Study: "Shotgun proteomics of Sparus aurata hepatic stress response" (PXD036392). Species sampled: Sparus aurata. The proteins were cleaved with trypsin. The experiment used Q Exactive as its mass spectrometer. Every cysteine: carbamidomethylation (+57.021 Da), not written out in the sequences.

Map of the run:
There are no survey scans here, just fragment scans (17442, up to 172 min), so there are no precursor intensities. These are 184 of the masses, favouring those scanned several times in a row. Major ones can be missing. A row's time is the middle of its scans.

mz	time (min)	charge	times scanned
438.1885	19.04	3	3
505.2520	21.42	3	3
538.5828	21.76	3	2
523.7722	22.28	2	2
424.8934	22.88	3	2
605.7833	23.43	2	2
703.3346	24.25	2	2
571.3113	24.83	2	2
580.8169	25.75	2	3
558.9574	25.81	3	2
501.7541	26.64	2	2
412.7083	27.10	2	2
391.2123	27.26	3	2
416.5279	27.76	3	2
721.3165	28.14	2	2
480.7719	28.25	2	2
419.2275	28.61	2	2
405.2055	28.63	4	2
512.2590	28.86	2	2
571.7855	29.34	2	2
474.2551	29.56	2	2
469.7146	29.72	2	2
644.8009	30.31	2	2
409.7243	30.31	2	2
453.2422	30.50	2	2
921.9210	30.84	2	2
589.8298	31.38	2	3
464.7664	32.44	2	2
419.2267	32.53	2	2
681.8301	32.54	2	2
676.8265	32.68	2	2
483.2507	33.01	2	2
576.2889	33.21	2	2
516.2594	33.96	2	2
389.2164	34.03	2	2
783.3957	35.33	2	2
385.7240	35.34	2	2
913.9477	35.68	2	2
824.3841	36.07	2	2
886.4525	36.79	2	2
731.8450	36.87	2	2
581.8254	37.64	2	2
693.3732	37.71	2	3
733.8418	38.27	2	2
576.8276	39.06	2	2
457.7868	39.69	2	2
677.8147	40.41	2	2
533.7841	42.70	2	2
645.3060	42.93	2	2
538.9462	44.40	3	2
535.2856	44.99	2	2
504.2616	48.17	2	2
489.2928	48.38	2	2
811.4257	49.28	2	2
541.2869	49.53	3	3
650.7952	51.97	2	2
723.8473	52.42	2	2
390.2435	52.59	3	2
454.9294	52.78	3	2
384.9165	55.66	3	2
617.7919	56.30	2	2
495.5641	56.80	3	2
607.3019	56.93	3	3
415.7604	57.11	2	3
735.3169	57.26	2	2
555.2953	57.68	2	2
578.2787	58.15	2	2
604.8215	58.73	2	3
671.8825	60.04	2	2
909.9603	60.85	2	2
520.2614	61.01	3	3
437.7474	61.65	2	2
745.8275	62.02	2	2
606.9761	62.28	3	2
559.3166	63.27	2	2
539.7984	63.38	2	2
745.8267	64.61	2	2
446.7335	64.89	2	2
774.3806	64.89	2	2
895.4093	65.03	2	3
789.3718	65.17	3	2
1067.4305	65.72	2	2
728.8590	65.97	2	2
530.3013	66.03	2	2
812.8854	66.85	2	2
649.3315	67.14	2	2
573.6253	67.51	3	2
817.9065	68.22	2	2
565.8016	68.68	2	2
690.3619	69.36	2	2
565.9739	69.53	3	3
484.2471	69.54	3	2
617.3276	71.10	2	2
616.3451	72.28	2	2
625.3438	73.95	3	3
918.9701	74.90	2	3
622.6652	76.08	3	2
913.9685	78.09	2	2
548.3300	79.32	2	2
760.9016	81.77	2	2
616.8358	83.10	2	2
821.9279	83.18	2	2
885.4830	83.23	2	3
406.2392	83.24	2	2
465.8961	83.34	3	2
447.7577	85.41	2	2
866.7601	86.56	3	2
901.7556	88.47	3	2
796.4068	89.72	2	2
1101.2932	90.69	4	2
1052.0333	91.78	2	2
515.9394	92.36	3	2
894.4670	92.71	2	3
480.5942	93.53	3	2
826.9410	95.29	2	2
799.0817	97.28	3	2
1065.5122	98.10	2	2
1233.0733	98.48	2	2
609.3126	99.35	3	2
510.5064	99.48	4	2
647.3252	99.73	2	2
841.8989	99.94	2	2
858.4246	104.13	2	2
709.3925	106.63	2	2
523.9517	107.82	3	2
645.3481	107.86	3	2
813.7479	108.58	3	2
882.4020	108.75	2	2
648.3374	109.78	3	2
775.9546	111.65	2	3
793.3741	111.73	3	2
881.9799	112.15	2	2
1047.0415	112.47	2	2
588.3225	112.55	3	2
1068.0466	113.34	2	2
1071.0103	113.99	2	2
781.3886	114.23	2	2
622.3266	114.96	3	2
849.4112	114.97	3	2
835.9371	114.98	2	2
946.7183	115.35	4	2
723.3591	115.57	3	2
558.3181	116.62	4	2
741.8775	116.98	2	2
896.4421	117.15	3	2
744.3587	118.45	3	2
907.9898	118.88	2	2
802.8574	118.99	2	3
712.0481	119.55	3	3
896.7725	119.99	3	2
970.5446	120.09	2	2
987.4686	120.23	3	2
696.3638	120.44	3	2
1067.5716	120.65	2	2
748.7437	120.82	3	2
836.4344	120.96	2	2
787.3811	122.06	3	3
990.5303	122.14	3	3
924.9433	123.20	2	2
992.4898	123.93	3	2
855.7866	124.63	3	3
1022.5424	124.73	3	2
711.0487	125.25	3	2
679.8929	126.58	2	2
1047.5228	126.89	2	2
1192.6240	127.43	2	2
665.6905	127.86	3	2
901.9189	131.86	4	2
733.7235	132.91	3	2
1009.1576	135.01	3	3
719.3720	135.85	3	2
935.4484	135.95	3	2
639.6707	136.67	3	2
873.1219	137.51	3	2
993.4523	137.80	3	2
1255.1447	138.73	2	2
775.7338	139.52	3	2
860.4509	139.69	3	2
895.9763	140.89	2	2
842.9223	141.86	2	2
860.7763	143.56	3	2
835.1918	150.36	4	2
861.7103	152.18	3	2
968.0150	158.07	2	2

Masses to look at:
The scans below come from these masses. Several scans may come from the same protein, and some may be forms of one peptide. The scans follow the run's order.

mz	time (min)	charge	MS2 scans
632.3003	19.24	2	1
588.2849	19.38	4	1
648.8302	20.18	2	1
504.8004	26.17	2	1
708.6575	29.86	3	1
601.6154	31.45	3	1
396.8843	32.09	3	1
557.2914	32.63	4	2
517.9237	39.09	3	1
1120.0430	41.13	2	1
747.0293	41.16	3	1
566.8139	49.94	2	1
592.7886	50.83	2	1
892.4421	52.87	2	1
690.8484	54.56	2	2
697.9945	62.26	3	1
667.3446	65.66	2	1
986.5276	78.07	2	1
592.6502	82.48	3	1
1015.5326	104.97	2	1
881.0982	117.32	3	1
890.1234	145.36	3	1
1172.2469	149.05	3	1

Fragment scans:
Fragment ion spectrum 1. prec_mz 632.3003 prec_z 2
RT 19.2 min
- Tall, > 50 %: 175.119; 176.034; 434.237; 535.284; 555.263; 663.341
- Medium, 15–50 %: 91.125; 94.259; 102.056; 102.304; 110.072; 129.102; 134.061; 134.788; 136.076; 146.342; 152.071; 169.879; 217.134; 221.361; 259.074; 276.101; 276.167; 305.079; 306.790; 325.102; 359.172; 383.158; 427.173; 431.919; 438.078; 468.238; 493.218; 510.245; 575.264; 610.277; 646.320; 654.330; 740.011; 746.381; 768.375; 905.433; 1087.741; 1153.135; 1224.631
First choice: PFNHNVHNER
Certainty: 99%
From: Elastase-1-like (LOC115570425, A0A671XNM8)
What each peak is: 102.056 imm(E), 110.072 imm(H), 175.119 y1, 217.134 a2, 359.172 b3, 510.245 y8++, 555.263 y4, 575.264 y9-NH3++, 610.277 b5, 654.330 y5, 768.375 y6, 905.433 y7

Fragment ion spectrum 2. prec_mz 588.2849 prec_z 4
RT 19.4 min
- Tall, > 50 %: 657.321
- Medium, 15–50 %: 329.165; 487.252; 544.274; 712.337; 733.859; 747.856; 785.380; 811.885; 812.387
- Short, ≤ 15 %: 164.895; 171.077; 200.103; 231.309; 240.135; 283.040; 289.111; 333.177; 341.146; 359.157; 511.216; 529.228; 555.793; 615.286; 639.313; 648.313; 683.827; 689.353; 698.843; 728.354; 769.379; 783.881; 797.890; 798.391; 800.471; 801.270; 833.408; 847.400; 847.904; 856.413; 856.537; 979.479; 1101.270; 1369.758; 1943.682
First choice: GGRGETGPAGRP(ox)GEAGAAGAP(ox)GPGGEK
Certainty: 40%
From: Collagen, type I, alpha 1b (COL1A1, A0A671YFV1), if the peptide is right
What each peak is: 171.077 P(ox)G internal, 200.103 AGA internal, 329.165 y7++, 333.177 y3, 341.146 PGGE internal, 487.252 y5, 511.216 P(ox)GPGGE internal, 544.274 y6, 615.286 b7, 639.313 y7-H2O, 648.313 b14++, 657.321 y7, 683.827 b15++, 712.337 b8, 728.354 y8, 747.856 b17++, 785.380 y9, 811.885 b19++, 812.387 b19++ isotope, 847.400 b20++, 847.904 b20++ isotope, 856.413 y10, 979.479 b11-NH3

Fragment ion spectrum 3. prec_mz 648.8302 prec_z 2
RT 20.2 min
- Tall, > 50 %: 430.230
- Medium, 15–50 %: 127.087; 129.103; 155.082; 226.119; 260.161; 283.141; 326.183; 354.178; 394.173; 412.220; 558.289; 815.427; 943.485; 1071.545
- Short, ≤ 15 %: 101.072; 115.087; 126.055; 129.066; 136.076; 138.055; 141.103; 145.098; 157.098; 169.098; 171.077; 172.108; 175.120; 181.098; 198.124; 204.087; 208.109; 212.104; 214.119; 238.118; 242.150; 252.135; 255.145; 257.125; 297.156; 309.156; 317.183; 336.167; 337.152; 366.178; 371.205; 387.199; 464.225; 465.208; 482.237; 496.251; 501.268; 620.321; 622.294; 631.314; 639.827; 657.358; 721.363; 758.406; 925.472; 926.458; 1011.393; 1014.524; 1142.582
First choice: GPAGAQGTVGAP(ox)GP(ox)K
Certainty: 75%
From: Collagen, type I, alpha 1b (COL1A1, A0A671YFV1), if the peptide is right
What each peak is: 101.072 imm(Q), 127.087 a2, 129.066 AG internal, 129.103 y1-H2O, 141.103 PA-CO internal, 155.082 b2, 157.098 VG internal, 169.098 PA internal, 171.077 P(ox)G internal, 198.124 a3, 208.109 b3-H2O, 226.119 b3, 242.150 y2-H2O, 255.145 a4, 257.125 GAQ internal, 260.161 y2, 283.141 b4, 297.156 PAGA internal, 317.183 y3, 326.183 a5, 336.167 b5-H2O, 354.178 b5, 412.220 y4-H2O, 430.230 y4, 464.225 b6-H2O, 465.208 b6-NH3, 482.237 b6, 501.268 y5, 558.289 y6, 620.321 y14++, 622.294 b8-H2O, 639.827 precursor-H2O++, 657.358 y7, 721.363 b9-H2O, 758.406 y8, 815.427 y9, 925.472 y10-H2O, 926.458 y10-NH3, 943.485 y10, 1014.524 y11, 1071.545 y12, 1142.582 y13

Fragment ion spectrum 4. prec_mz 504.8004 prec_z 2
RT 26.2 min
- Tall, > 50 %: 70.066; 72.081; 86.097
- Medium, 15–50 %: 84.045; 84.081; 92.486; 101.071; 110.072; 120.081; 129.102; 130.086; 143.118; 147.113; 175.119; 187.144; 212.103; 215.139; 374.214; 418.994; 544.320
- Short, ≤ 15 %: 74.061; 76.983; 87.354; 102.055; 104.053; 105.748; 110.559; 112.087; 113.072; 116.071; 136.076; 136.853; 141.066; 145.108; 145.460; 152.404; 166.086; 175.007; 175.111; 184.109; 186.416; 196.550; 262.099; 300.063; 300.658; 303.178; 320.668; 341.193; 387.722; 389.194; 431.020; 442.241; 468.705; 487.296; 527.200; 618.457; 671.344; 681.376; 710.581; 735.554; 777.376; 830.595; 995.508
First choice: TILHIQQR
Certainty: 98%
From: Galactokinase (galk1, A0A671VEI1)
What each peak is: 74.061 a1, 84.045 imm(Q-NH3), 86.097 imm(L/I), 101.071 imm(Q), 110.072 imm(H), 112.087 imm(R-NH3), 175.119 y1, 187.144 a2, 215.139 b2, 303.178 y2, 341.193 y5++, 544.320 y4, 681.376 y5

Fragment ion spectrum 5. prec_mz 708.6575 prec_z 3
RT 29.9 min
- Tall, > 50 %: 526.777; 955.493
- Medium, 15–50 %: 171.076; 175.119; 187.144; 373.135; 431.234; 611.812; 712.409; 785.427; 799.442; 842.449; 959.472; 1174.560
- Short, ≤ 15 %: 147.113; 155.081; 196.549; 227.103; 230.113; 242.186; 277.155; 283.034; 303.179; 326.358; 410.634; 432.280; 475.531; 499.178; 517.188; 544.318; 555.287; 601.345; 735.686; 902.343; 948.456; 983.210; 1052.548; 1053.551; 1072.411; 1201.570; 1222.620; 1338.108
First choice: GSP(ox)GSDGSP(ox)GAP(ox)GPP(ox)GPSGIAGQR
Certainty: 70%
From: Collagen, type I, alpha 1b (COL1A1, A0A671YFV1), if the peptide is right
What each peak is: 155.081 GP internal, 171.076 P(ox)G internal, 175.119 y1, 230.113 a3, 303.179 y2, 373.135 P(ox)GSD internal, 431.234 y4, 499.178 b6-H2O, 517.188 b6, 526.777 y11++, 544.318 y5, 555.287 y12++, 601.345 y6, 611.812 y13++, 785.427 y8, 842.449 y9, 902.343 b11, 955.493 y10, 1052.548 y11, 1053.551 y11 isotope, 1072.411 b13, 1222.620 y13

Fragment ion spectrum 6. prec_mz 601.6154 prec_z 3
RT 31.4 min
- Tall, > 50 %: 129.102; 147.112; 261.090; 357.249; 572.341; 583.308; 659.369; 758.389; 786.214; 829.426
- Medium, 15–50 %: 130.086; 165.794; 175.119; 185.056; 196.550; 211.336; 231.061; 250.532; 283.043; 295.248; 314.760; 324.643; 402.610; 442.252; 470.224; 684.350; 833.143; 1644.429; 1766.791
First choice: KPDEITDDDDSGSAPLK
Certainty: 90%
From: Basigin (BSG, A0A671UCS6)
What each peak is: 129.102 y1-H2O, 130.086 y1-NH3, 147.112 y1, 357.249 y3, 470.224 b4, 572.341 y6, 583.308 b5, 659.369 y7, 684.350 b6

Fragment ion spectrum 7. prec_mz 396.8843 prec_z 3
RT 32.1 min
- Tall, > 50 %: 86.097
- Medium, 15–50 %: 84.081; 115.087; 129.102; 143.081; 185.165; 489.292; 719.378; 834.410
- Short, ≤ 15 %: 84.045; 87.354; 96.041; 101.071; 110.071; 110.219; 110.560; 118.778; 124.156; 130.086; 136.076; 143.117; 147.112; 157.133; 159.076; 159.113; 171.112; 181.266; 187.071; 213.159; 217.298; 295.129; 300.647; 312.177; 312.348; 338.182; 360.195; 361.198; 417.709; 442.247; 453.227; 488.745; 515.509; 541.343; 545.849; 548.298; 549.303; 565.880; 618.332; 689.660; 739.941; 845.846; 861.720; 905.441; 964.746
First choice: LVAADTEWRK
Certainty: 99%
From: Serine--tRNA ligase, cytoplasmic (SARS1, A0A671UBC4)
What each peak is: 84.045 imm(E-H2O), 84.081 imm(K-NH3), 86.097 imm(L/I), 115.087 AA-CO internal, 129.102 y1-H2O, 130.086 y1-NH3, 143.081 AA internal, 143.117 VA-CO internal, 147.112 y1, 159.076 AD-CO internal, 171.112 VA internal, 185.165 a2, 187.071 AD internal, 213.159 b2, 360.195 y5++, 417.709 y6++, 453.227 y7++, 488.745 y8++, 489.292 y3, 618.332 y4, 719.378 y5, 834.410 y6, 905.441 y7

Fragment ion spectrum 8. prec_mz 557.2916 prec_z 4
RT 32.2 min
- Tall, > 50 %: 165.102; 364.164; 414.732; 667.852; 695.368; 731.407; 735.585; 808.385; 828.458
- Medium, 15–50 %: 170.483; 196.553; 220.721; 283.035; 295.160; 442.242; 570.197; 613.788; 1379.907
First choice: RPSGQM(ox)RPDQTKPPVFGPSK
Certainty: 60%
From: Fumarylacetoacetase (FAH, A0A671THB9), if the peptide is right
What each peak is: 414.732 y8++, 731.407 y7, 828.458 y8

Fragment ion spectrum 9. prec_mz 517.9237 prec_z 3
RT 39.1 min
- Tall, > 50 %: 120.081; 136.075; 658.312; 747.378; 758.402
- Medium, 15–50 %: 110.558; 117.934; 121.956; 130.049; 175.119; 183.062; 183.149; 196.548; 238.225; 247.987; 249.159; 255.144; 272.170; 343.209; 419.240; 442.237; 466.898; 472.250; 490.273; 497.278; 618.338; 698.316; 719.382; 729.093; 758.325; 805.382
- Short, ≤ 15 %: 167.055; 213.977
First choice: RVYAQEFGEEAPR
Certainty: 99%
From: Galactokinase (galk1, A0A671VEI1)
What each peak is: 120.081 b2-NH3++, 136.075 imm(Y), 175.119 y1, 255.144 y2-NH3, 272.170 y2, 343.209 y3, 419.240 b3, 472.250 y4, 490.273 b4, 618.338 b5, 658.312 y6, 719.382 a6, 747.378 b6, 805.382 y7

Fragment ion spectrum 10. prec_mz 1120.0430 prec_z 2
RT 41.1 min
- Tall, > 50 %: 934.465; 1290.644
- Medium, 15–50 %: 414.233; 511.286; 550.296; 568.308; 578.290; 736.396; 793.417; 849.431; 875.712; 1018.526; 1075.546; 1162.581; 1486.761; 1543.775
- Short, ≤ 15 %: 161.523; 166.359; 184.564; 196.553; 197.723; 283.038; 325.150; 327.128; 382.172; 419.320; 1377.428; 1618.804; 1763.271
First choice: GDAGAP(ox)GPGGPVGASGPQGPAGPP(ox)GPK
Certainty: 65%
From: Collagen, type I, alpha 1b (COL1A1, A0A671YFV1), if the peptide is right
What each peak is: 325.150 P(ox)GPG internal, 382.172 P(ox)GPGG internal, 414.233 y4, 511.286 y5, 568.308 y6, 736.396 y8, 793.417 y9, 849.431 y20++, 934.465 y22++, 1018.526 y11, 1075.546 y12, 1162.581 y13, 1290.644 y15, 1486.761 y17, 1543.775 y18

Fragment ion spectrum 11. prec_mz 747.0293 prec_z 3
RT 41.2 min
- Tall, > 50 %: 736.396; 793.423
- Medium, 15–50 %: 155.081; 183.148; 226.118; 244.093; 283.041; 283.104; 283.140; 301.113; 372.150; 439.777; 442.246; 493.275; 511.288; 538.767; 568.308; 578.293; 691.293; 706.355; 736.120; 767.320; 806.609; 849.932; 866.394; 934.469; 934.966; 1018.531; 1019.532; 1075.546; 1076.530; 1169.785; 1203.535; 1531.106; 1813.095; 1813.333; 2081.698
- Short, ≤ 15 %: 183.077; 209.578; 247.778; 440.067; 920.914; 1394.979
First choice: GDAGAP(ox)GPGGPVGASGPQGPAGPP(ox)GPK
Certainty: 15%
Other contenders: GDAGAPGP(ox)GGPVGASGPQGPAGPP(ox)GPK (15%)
The fragments leave the site open.
From: Collagen, type I, alpha 1b (COL1A1, A0A671YFV1), if the peptide is right
What each peak is for the leading candidate: 155.081 GP internal, 226.118 PQ internal, 244.093 b3, 283.104 b4-H2O, 283.140 GPQ internal, 301.113 b4, 372.150 b5, 511.288 y5, 568.308 y6, 736.396 y8, 793.423 y9, 934.469 y22++, 934.966 y22++ isotope, 1018.531 y11, 1019.532 y11 isotope, 1075.546 y12, 1203.535 b16-H2O

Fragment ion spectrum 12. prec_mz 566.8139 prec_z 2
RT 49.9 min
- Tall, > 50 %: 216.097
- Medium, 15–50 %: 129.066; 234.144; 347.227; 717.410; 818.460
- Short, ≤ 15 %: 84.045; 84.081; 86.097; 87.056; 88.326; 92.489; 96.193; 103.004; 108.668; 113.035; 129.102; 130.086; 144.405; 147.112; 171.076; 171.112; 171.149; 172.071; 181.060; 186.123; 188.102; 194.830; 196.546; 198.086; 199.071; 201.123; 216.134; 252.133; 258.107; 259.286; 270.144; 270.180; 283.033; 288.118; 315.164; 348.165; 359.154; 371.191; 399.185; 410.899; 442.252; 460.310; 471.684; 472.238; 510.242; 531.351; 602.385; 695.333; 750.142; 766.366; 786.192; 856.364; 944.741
First choice: TNVTDAAILSK
Certainty: 99%
From: Dehydrogenase/reductase 9 (DHRS9, A0A671UUN0)
What each peak is: 84.081 imm(K-NH3), 86.097 imm(L/I), 87.056 imm(N), 129.102 y1-H2O, 130.086 y1-NH3, 147.112 y1, 188.102 a2, 198.086 b2-H2O, 199.071 b2-NH3, 201.123 VT internal, 216.097 b2, 216.134 y2-H2O, 234.144 y2, 258.107 DAA internal, 288.118 TDA internal, 315.164 b3, 347.227 y3, 359.154 TDAA internal, 371.191 DAAI internal, 399.185 b4-NH3, 460.310 y4, 531.351 y5, 602.385 y6, 717.410 y7, 818.460 y8

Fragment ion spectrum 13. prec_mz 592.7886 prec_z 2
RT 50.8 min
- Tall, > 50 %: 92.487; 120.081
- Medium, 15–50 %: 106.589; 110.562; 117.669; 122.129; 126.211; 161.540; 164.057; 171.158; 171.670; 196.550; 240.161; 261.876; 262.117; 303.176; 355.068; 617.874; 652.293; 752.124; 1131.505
First choice: FNASIAYDQR
Certainty: 90%
From: Argininosuccinate lyase (ASL, A0A671W5Y1)
What each peak is: 120.081 imm(F), 262.117 b2, 303.176 y2, 652.293 y5

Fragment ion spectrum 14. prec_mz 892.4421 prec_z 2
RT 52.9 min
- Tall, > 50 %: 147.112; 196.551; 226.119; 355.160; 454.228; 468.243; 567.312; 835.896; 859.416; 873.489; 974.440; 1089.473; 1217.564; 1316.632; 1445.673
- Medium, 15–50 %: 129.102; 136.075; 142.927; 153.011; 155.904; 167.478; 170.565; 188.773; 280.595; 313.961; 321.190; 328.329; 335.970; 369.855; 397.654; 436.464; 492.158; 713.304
First choice: LPQEVKDDYGTEYVK
Certainty: 99%
From: Dehydrogenase/reductase 9 (DHRS9, A0A671UUN0)
What each peak is: 129.102 y1-H2O, 136.075 imm(Y), 147.112 y1, 226.119 PQ internal, 321.190 b3-H2O, 355.160 PQE internal, 454.228 b8-H2O++, 468.243 b4, 567.312 b5, 835.896 y14++, 859.416 y7, 974.440 y8, 1089.473 y9, 1217.564 y10, 1316.632 y11, 1445.673 y12

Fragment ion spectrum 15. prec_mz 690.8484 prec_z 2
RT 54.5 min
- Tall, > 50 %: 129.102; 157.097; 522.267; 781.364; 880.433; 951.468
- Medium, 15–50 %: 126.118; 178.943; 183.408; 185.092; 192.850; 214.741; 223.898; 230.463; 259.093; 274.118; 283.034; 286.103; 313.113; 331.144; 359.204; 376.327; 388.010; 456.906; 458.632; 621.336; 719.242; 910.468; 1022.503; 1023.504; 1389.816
First choice: GVTTAAVCVYPSR
Certainty: 99%
From: Deoxyribose-phosphate aldolase (DERA, A0A671TPJ9)
What each peak is: 129.102 a2, 157.097 b2, 185.092 PS internal, 331.144 AVC internal, 359.204 y3, 522.267 y4, 621.336 y5, 781.364 y6, 880.433 y7, 951.468 y8, 1022.503 b10, 1023.504 b10 isotope

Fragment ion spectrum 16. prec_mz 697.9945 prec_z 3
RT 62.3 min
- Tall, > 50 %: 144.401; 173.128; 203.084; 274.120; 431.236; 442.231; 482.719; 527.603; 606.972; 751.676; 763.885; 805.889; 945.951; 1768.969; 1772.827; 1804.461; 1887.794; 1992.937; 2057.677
First choice: MAAITNYMEGRPNPDAQGR
Certainty: 60%
From: Transport and golgi organization 2 homolog (Drosophila) (TANGO2, A0A671YMG7), if the peptide is right
What each peak is: 203.084 b2, 274.120 b3, 431.236 y4

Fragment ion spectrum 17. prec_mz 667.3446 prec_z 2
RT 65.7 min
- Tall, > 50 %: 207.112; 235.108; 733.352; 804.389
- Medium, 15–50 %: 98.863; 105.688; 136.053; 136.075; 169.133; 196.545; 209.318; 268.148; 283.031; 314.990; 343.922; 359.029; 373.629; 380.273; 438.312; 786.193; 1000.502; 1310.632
First choice: AYVPVAPICTDK
Certainty: 90%
From: Putative protein-lysine deacylase ABHD14B (ABHD14B, A0A671W9Q2)
What each peak is: 136.075 imm(Y), 207.112 a2, 235.108 b2, 733.352 y6, 804.389 y7, 1000.502 y9

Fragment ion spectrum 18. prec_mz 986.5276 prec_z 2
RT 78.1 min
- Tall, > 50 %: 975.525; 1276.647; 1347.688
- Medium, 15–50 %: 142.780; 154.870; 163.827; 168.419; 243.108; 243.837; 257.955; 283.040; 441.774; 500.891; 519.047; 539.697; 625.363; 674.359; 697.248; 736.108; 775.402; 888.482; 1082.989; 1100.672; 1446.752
First choice: LVANQVASDVSLTGGSAVQR
Certainty: 90%
From: Protein sel-1 homolog 1 (SEL1L, A0A671YDA7)
What each peak is: 243.108 NQ internal, 625.363 b6, 674.359 y7, 775.402 y8, 888.482 y9, 975.525 y10, 1276.647 y13, 1347.688 y14, 1446.752 y15

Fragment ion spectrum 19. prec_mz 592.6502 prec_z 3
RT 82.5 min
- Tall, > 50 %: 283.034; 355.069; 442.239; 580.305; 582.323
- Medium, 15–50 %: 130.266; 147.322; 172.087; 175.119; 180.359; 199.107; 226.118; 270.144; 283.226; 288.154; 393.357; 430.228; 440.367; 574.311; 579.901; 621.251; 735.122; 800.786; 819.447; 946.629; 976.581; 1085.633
First choice: no confident match

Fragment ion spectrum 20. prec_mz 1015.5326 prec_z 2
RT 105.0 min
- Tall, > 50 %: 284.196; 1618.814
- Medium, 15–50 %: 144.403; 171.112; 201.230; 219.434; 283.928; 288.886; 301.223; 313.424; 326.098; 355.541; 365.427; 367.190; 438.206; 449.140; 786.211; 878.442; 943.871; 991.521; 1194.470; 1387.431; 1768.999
First choice: VALQPLDNSTISLQMGTNK
Certainty: 90%
From: Calponin (CNN3, A0A671X878)
What each peak is: 171.112 b2, 284.196 b3, 878.442 y8, 991.521 y9, 1618.814 y15

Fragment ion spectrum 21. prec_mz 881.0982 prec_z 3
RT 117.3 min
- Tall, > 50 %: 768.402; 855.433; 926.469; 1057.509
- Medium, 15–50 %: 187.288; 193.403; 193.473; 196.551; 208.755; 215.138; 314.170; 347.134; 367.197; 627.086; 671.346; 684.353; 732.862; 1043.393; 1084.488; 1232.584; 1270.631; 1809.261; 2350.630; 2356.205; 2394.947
First choice: ELAAVAEPASSEVTTQMASPSYFVR
Certainty: 90%
From: Perilipin (plin3, A0A671XBN6)
What each peak is: 215.138 a2, 314.170 b3, 367.197 b4-H2O, 671.346 y5, 684.353 b7, 768.402 y6, 855.433 y7, 926.469 y8, 1057.509 y9

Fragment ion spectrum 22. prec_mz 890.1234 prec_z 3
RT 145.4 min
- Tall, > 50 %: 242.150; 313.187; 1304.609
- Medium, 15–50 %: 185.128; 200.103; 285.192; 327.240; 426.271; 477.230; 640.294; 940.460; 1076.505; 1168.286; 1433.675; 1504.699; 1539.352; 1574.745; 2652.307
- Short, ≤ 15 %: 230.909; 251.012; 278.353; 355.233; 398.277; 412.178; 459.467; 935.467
First choice: AIGAIIGAAVADAAAQPMHWIYSQDK
Certainty: 90%
From: Selenoprotein J (A0A671UJ02)
What each peak is: 185.128 b2, 200.103 AQ internal, 242.150 b3, 285.192 a4, 313.187 b4, 355.233 IGAI internal, 398.277 a5, 426.271 b5, 477.230 y4, 640.294 y5, 1304.609 y10, 1574.745 y13

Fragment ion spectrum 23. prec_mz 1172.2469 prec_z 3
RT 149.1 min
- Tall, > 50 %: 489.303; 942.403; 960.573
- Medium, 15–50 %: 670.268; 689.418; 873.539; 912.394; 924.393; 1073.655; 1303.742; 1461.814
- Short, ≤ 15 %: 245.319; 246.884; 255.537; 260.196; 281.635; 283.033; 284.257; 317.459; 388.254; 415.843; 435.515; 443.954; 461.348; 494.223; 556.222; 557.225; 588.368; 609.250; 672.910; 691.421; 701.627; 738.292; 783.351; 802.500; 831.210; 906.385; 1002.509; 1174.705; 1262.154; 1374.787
First choice: EPVGEDESVPEEAENLESLSAETLSALTVTQIK
Certainty: 90%
From: Serine--tRNA ligase, cytoplasmic (SARS1, A0A671UBC4)
What each peak is: 260.196 y2, 388.254 y3, 489.303 y4, 494.223 b5-H2O, 556.222 PEEAE internal, 588.368 y5, 609.250 b6-H2O, 670.268 PEEAEN internal, 689.418 y6, 738.292 b7-H2O, 802.500 y7, 873.539 y8, 924.393 b9-H2O, 942.403 b9, 960.573 y9, 1073.655 y10, 1174.705 y11, 1303.742 y12, 1374.787 y13, 1461.814 y14

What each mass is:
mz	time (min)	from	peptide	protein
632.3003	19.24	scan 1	PFNHNVHNER	Elastase-1-like (A0A671XNM8)
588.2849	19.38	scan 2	GGRGETGPAGRP(ox)GEAGAAGAP(ox)GPGGEK (only a guess)	COL1A1, if the peptide is right
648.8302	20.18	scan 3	GPAGAQGTVGAP(ox)GP(ox)K (uncertain)	COL1A1, if the peptide is right
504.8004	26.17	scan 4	TILHIQQR	galk1
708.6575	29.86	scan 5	GSP(ox)GSDGSP(ox)GAP(ox)GPP(ox)GPSGIAGQR (uncertain)	COL1A1, if the peptide is right
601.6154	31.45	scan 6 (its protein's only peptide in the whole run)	KPDEITDDDDSGSAPLK	BSG (rests on one peptide)
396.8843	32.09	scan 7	LVAADTEWRK	SARS1
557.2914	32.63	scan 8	RPSGQM(ox)RPDQTKPPVFGPSK (uncertain)	FAH, if the peptide is right
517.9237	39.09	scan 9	RVYAQEFGEEAPR	galk1
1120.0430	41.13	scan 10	GDAGAP(ox)GPGGPVGASGPQGPAGPP(ox)GPK (uncertain)	COL1A1, if the peptide is right
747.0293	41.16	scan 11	GDAGAP(ox)GPGGPVGASGPQGPAGPP(ox)GPK (only a guess)	COL1A1, if the peptide is right
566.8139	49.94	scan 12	TNVTDAAILSK	DHRS9
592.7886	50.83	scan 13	FNASIAYDQR	ASL
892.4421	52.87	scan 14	LPQEVKDDYGTEYVK	DHRS9
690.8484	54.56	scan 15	GVTTAAVCVYPSR	DERA
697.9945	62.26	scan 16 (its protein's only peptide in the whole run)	MAAITNYMEGRPNPDAQGR (uncertain)	TANGO2, if the peptide is right (rests on one peptide)
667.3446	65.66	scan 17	AYVPVAPICTDK	ABHD14B
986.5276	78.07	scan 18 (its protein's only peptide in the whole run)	LVANQVASDVSLTGGSAVQR	SEL1L (rests on one peptide)
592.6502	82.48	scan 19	unlabelled	-
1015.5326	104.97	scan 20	VALQPLDNSTISLQMGTNK	CNN3
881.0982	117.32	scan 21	ELAAVAEPASSEVTTQMASPSYFVR	plin3
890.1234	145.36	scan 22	AIGAIIGAAVADAAAQPMHWIYSQDK	Selenoprotein J (A0A671UJ02)
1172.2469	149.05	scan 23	EPVGEDESVPEEAENLESLSAETLSALTVTQIK	SARS1

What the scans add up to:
- Scans 4 and 9: 2 peptides of Galactokinase (galk1, A0A671VEI1). These scans cover residues 17-29 and 364-371 of its 393 residues.
- Scans 7 and 23: 2 peptides of Serine--tRNA ligase, cytoplasmic (SARS1, A0A671UBC4). These scans cover residues 78-87 and 114-146 of its 553 residues.
- Scans 12 and 14: 2 peptides of Dehydrogenase/reductase 9 (DHRS9, A0A671UUN0). These scans cover residues 211-221 and 230-244 of its 319 residues.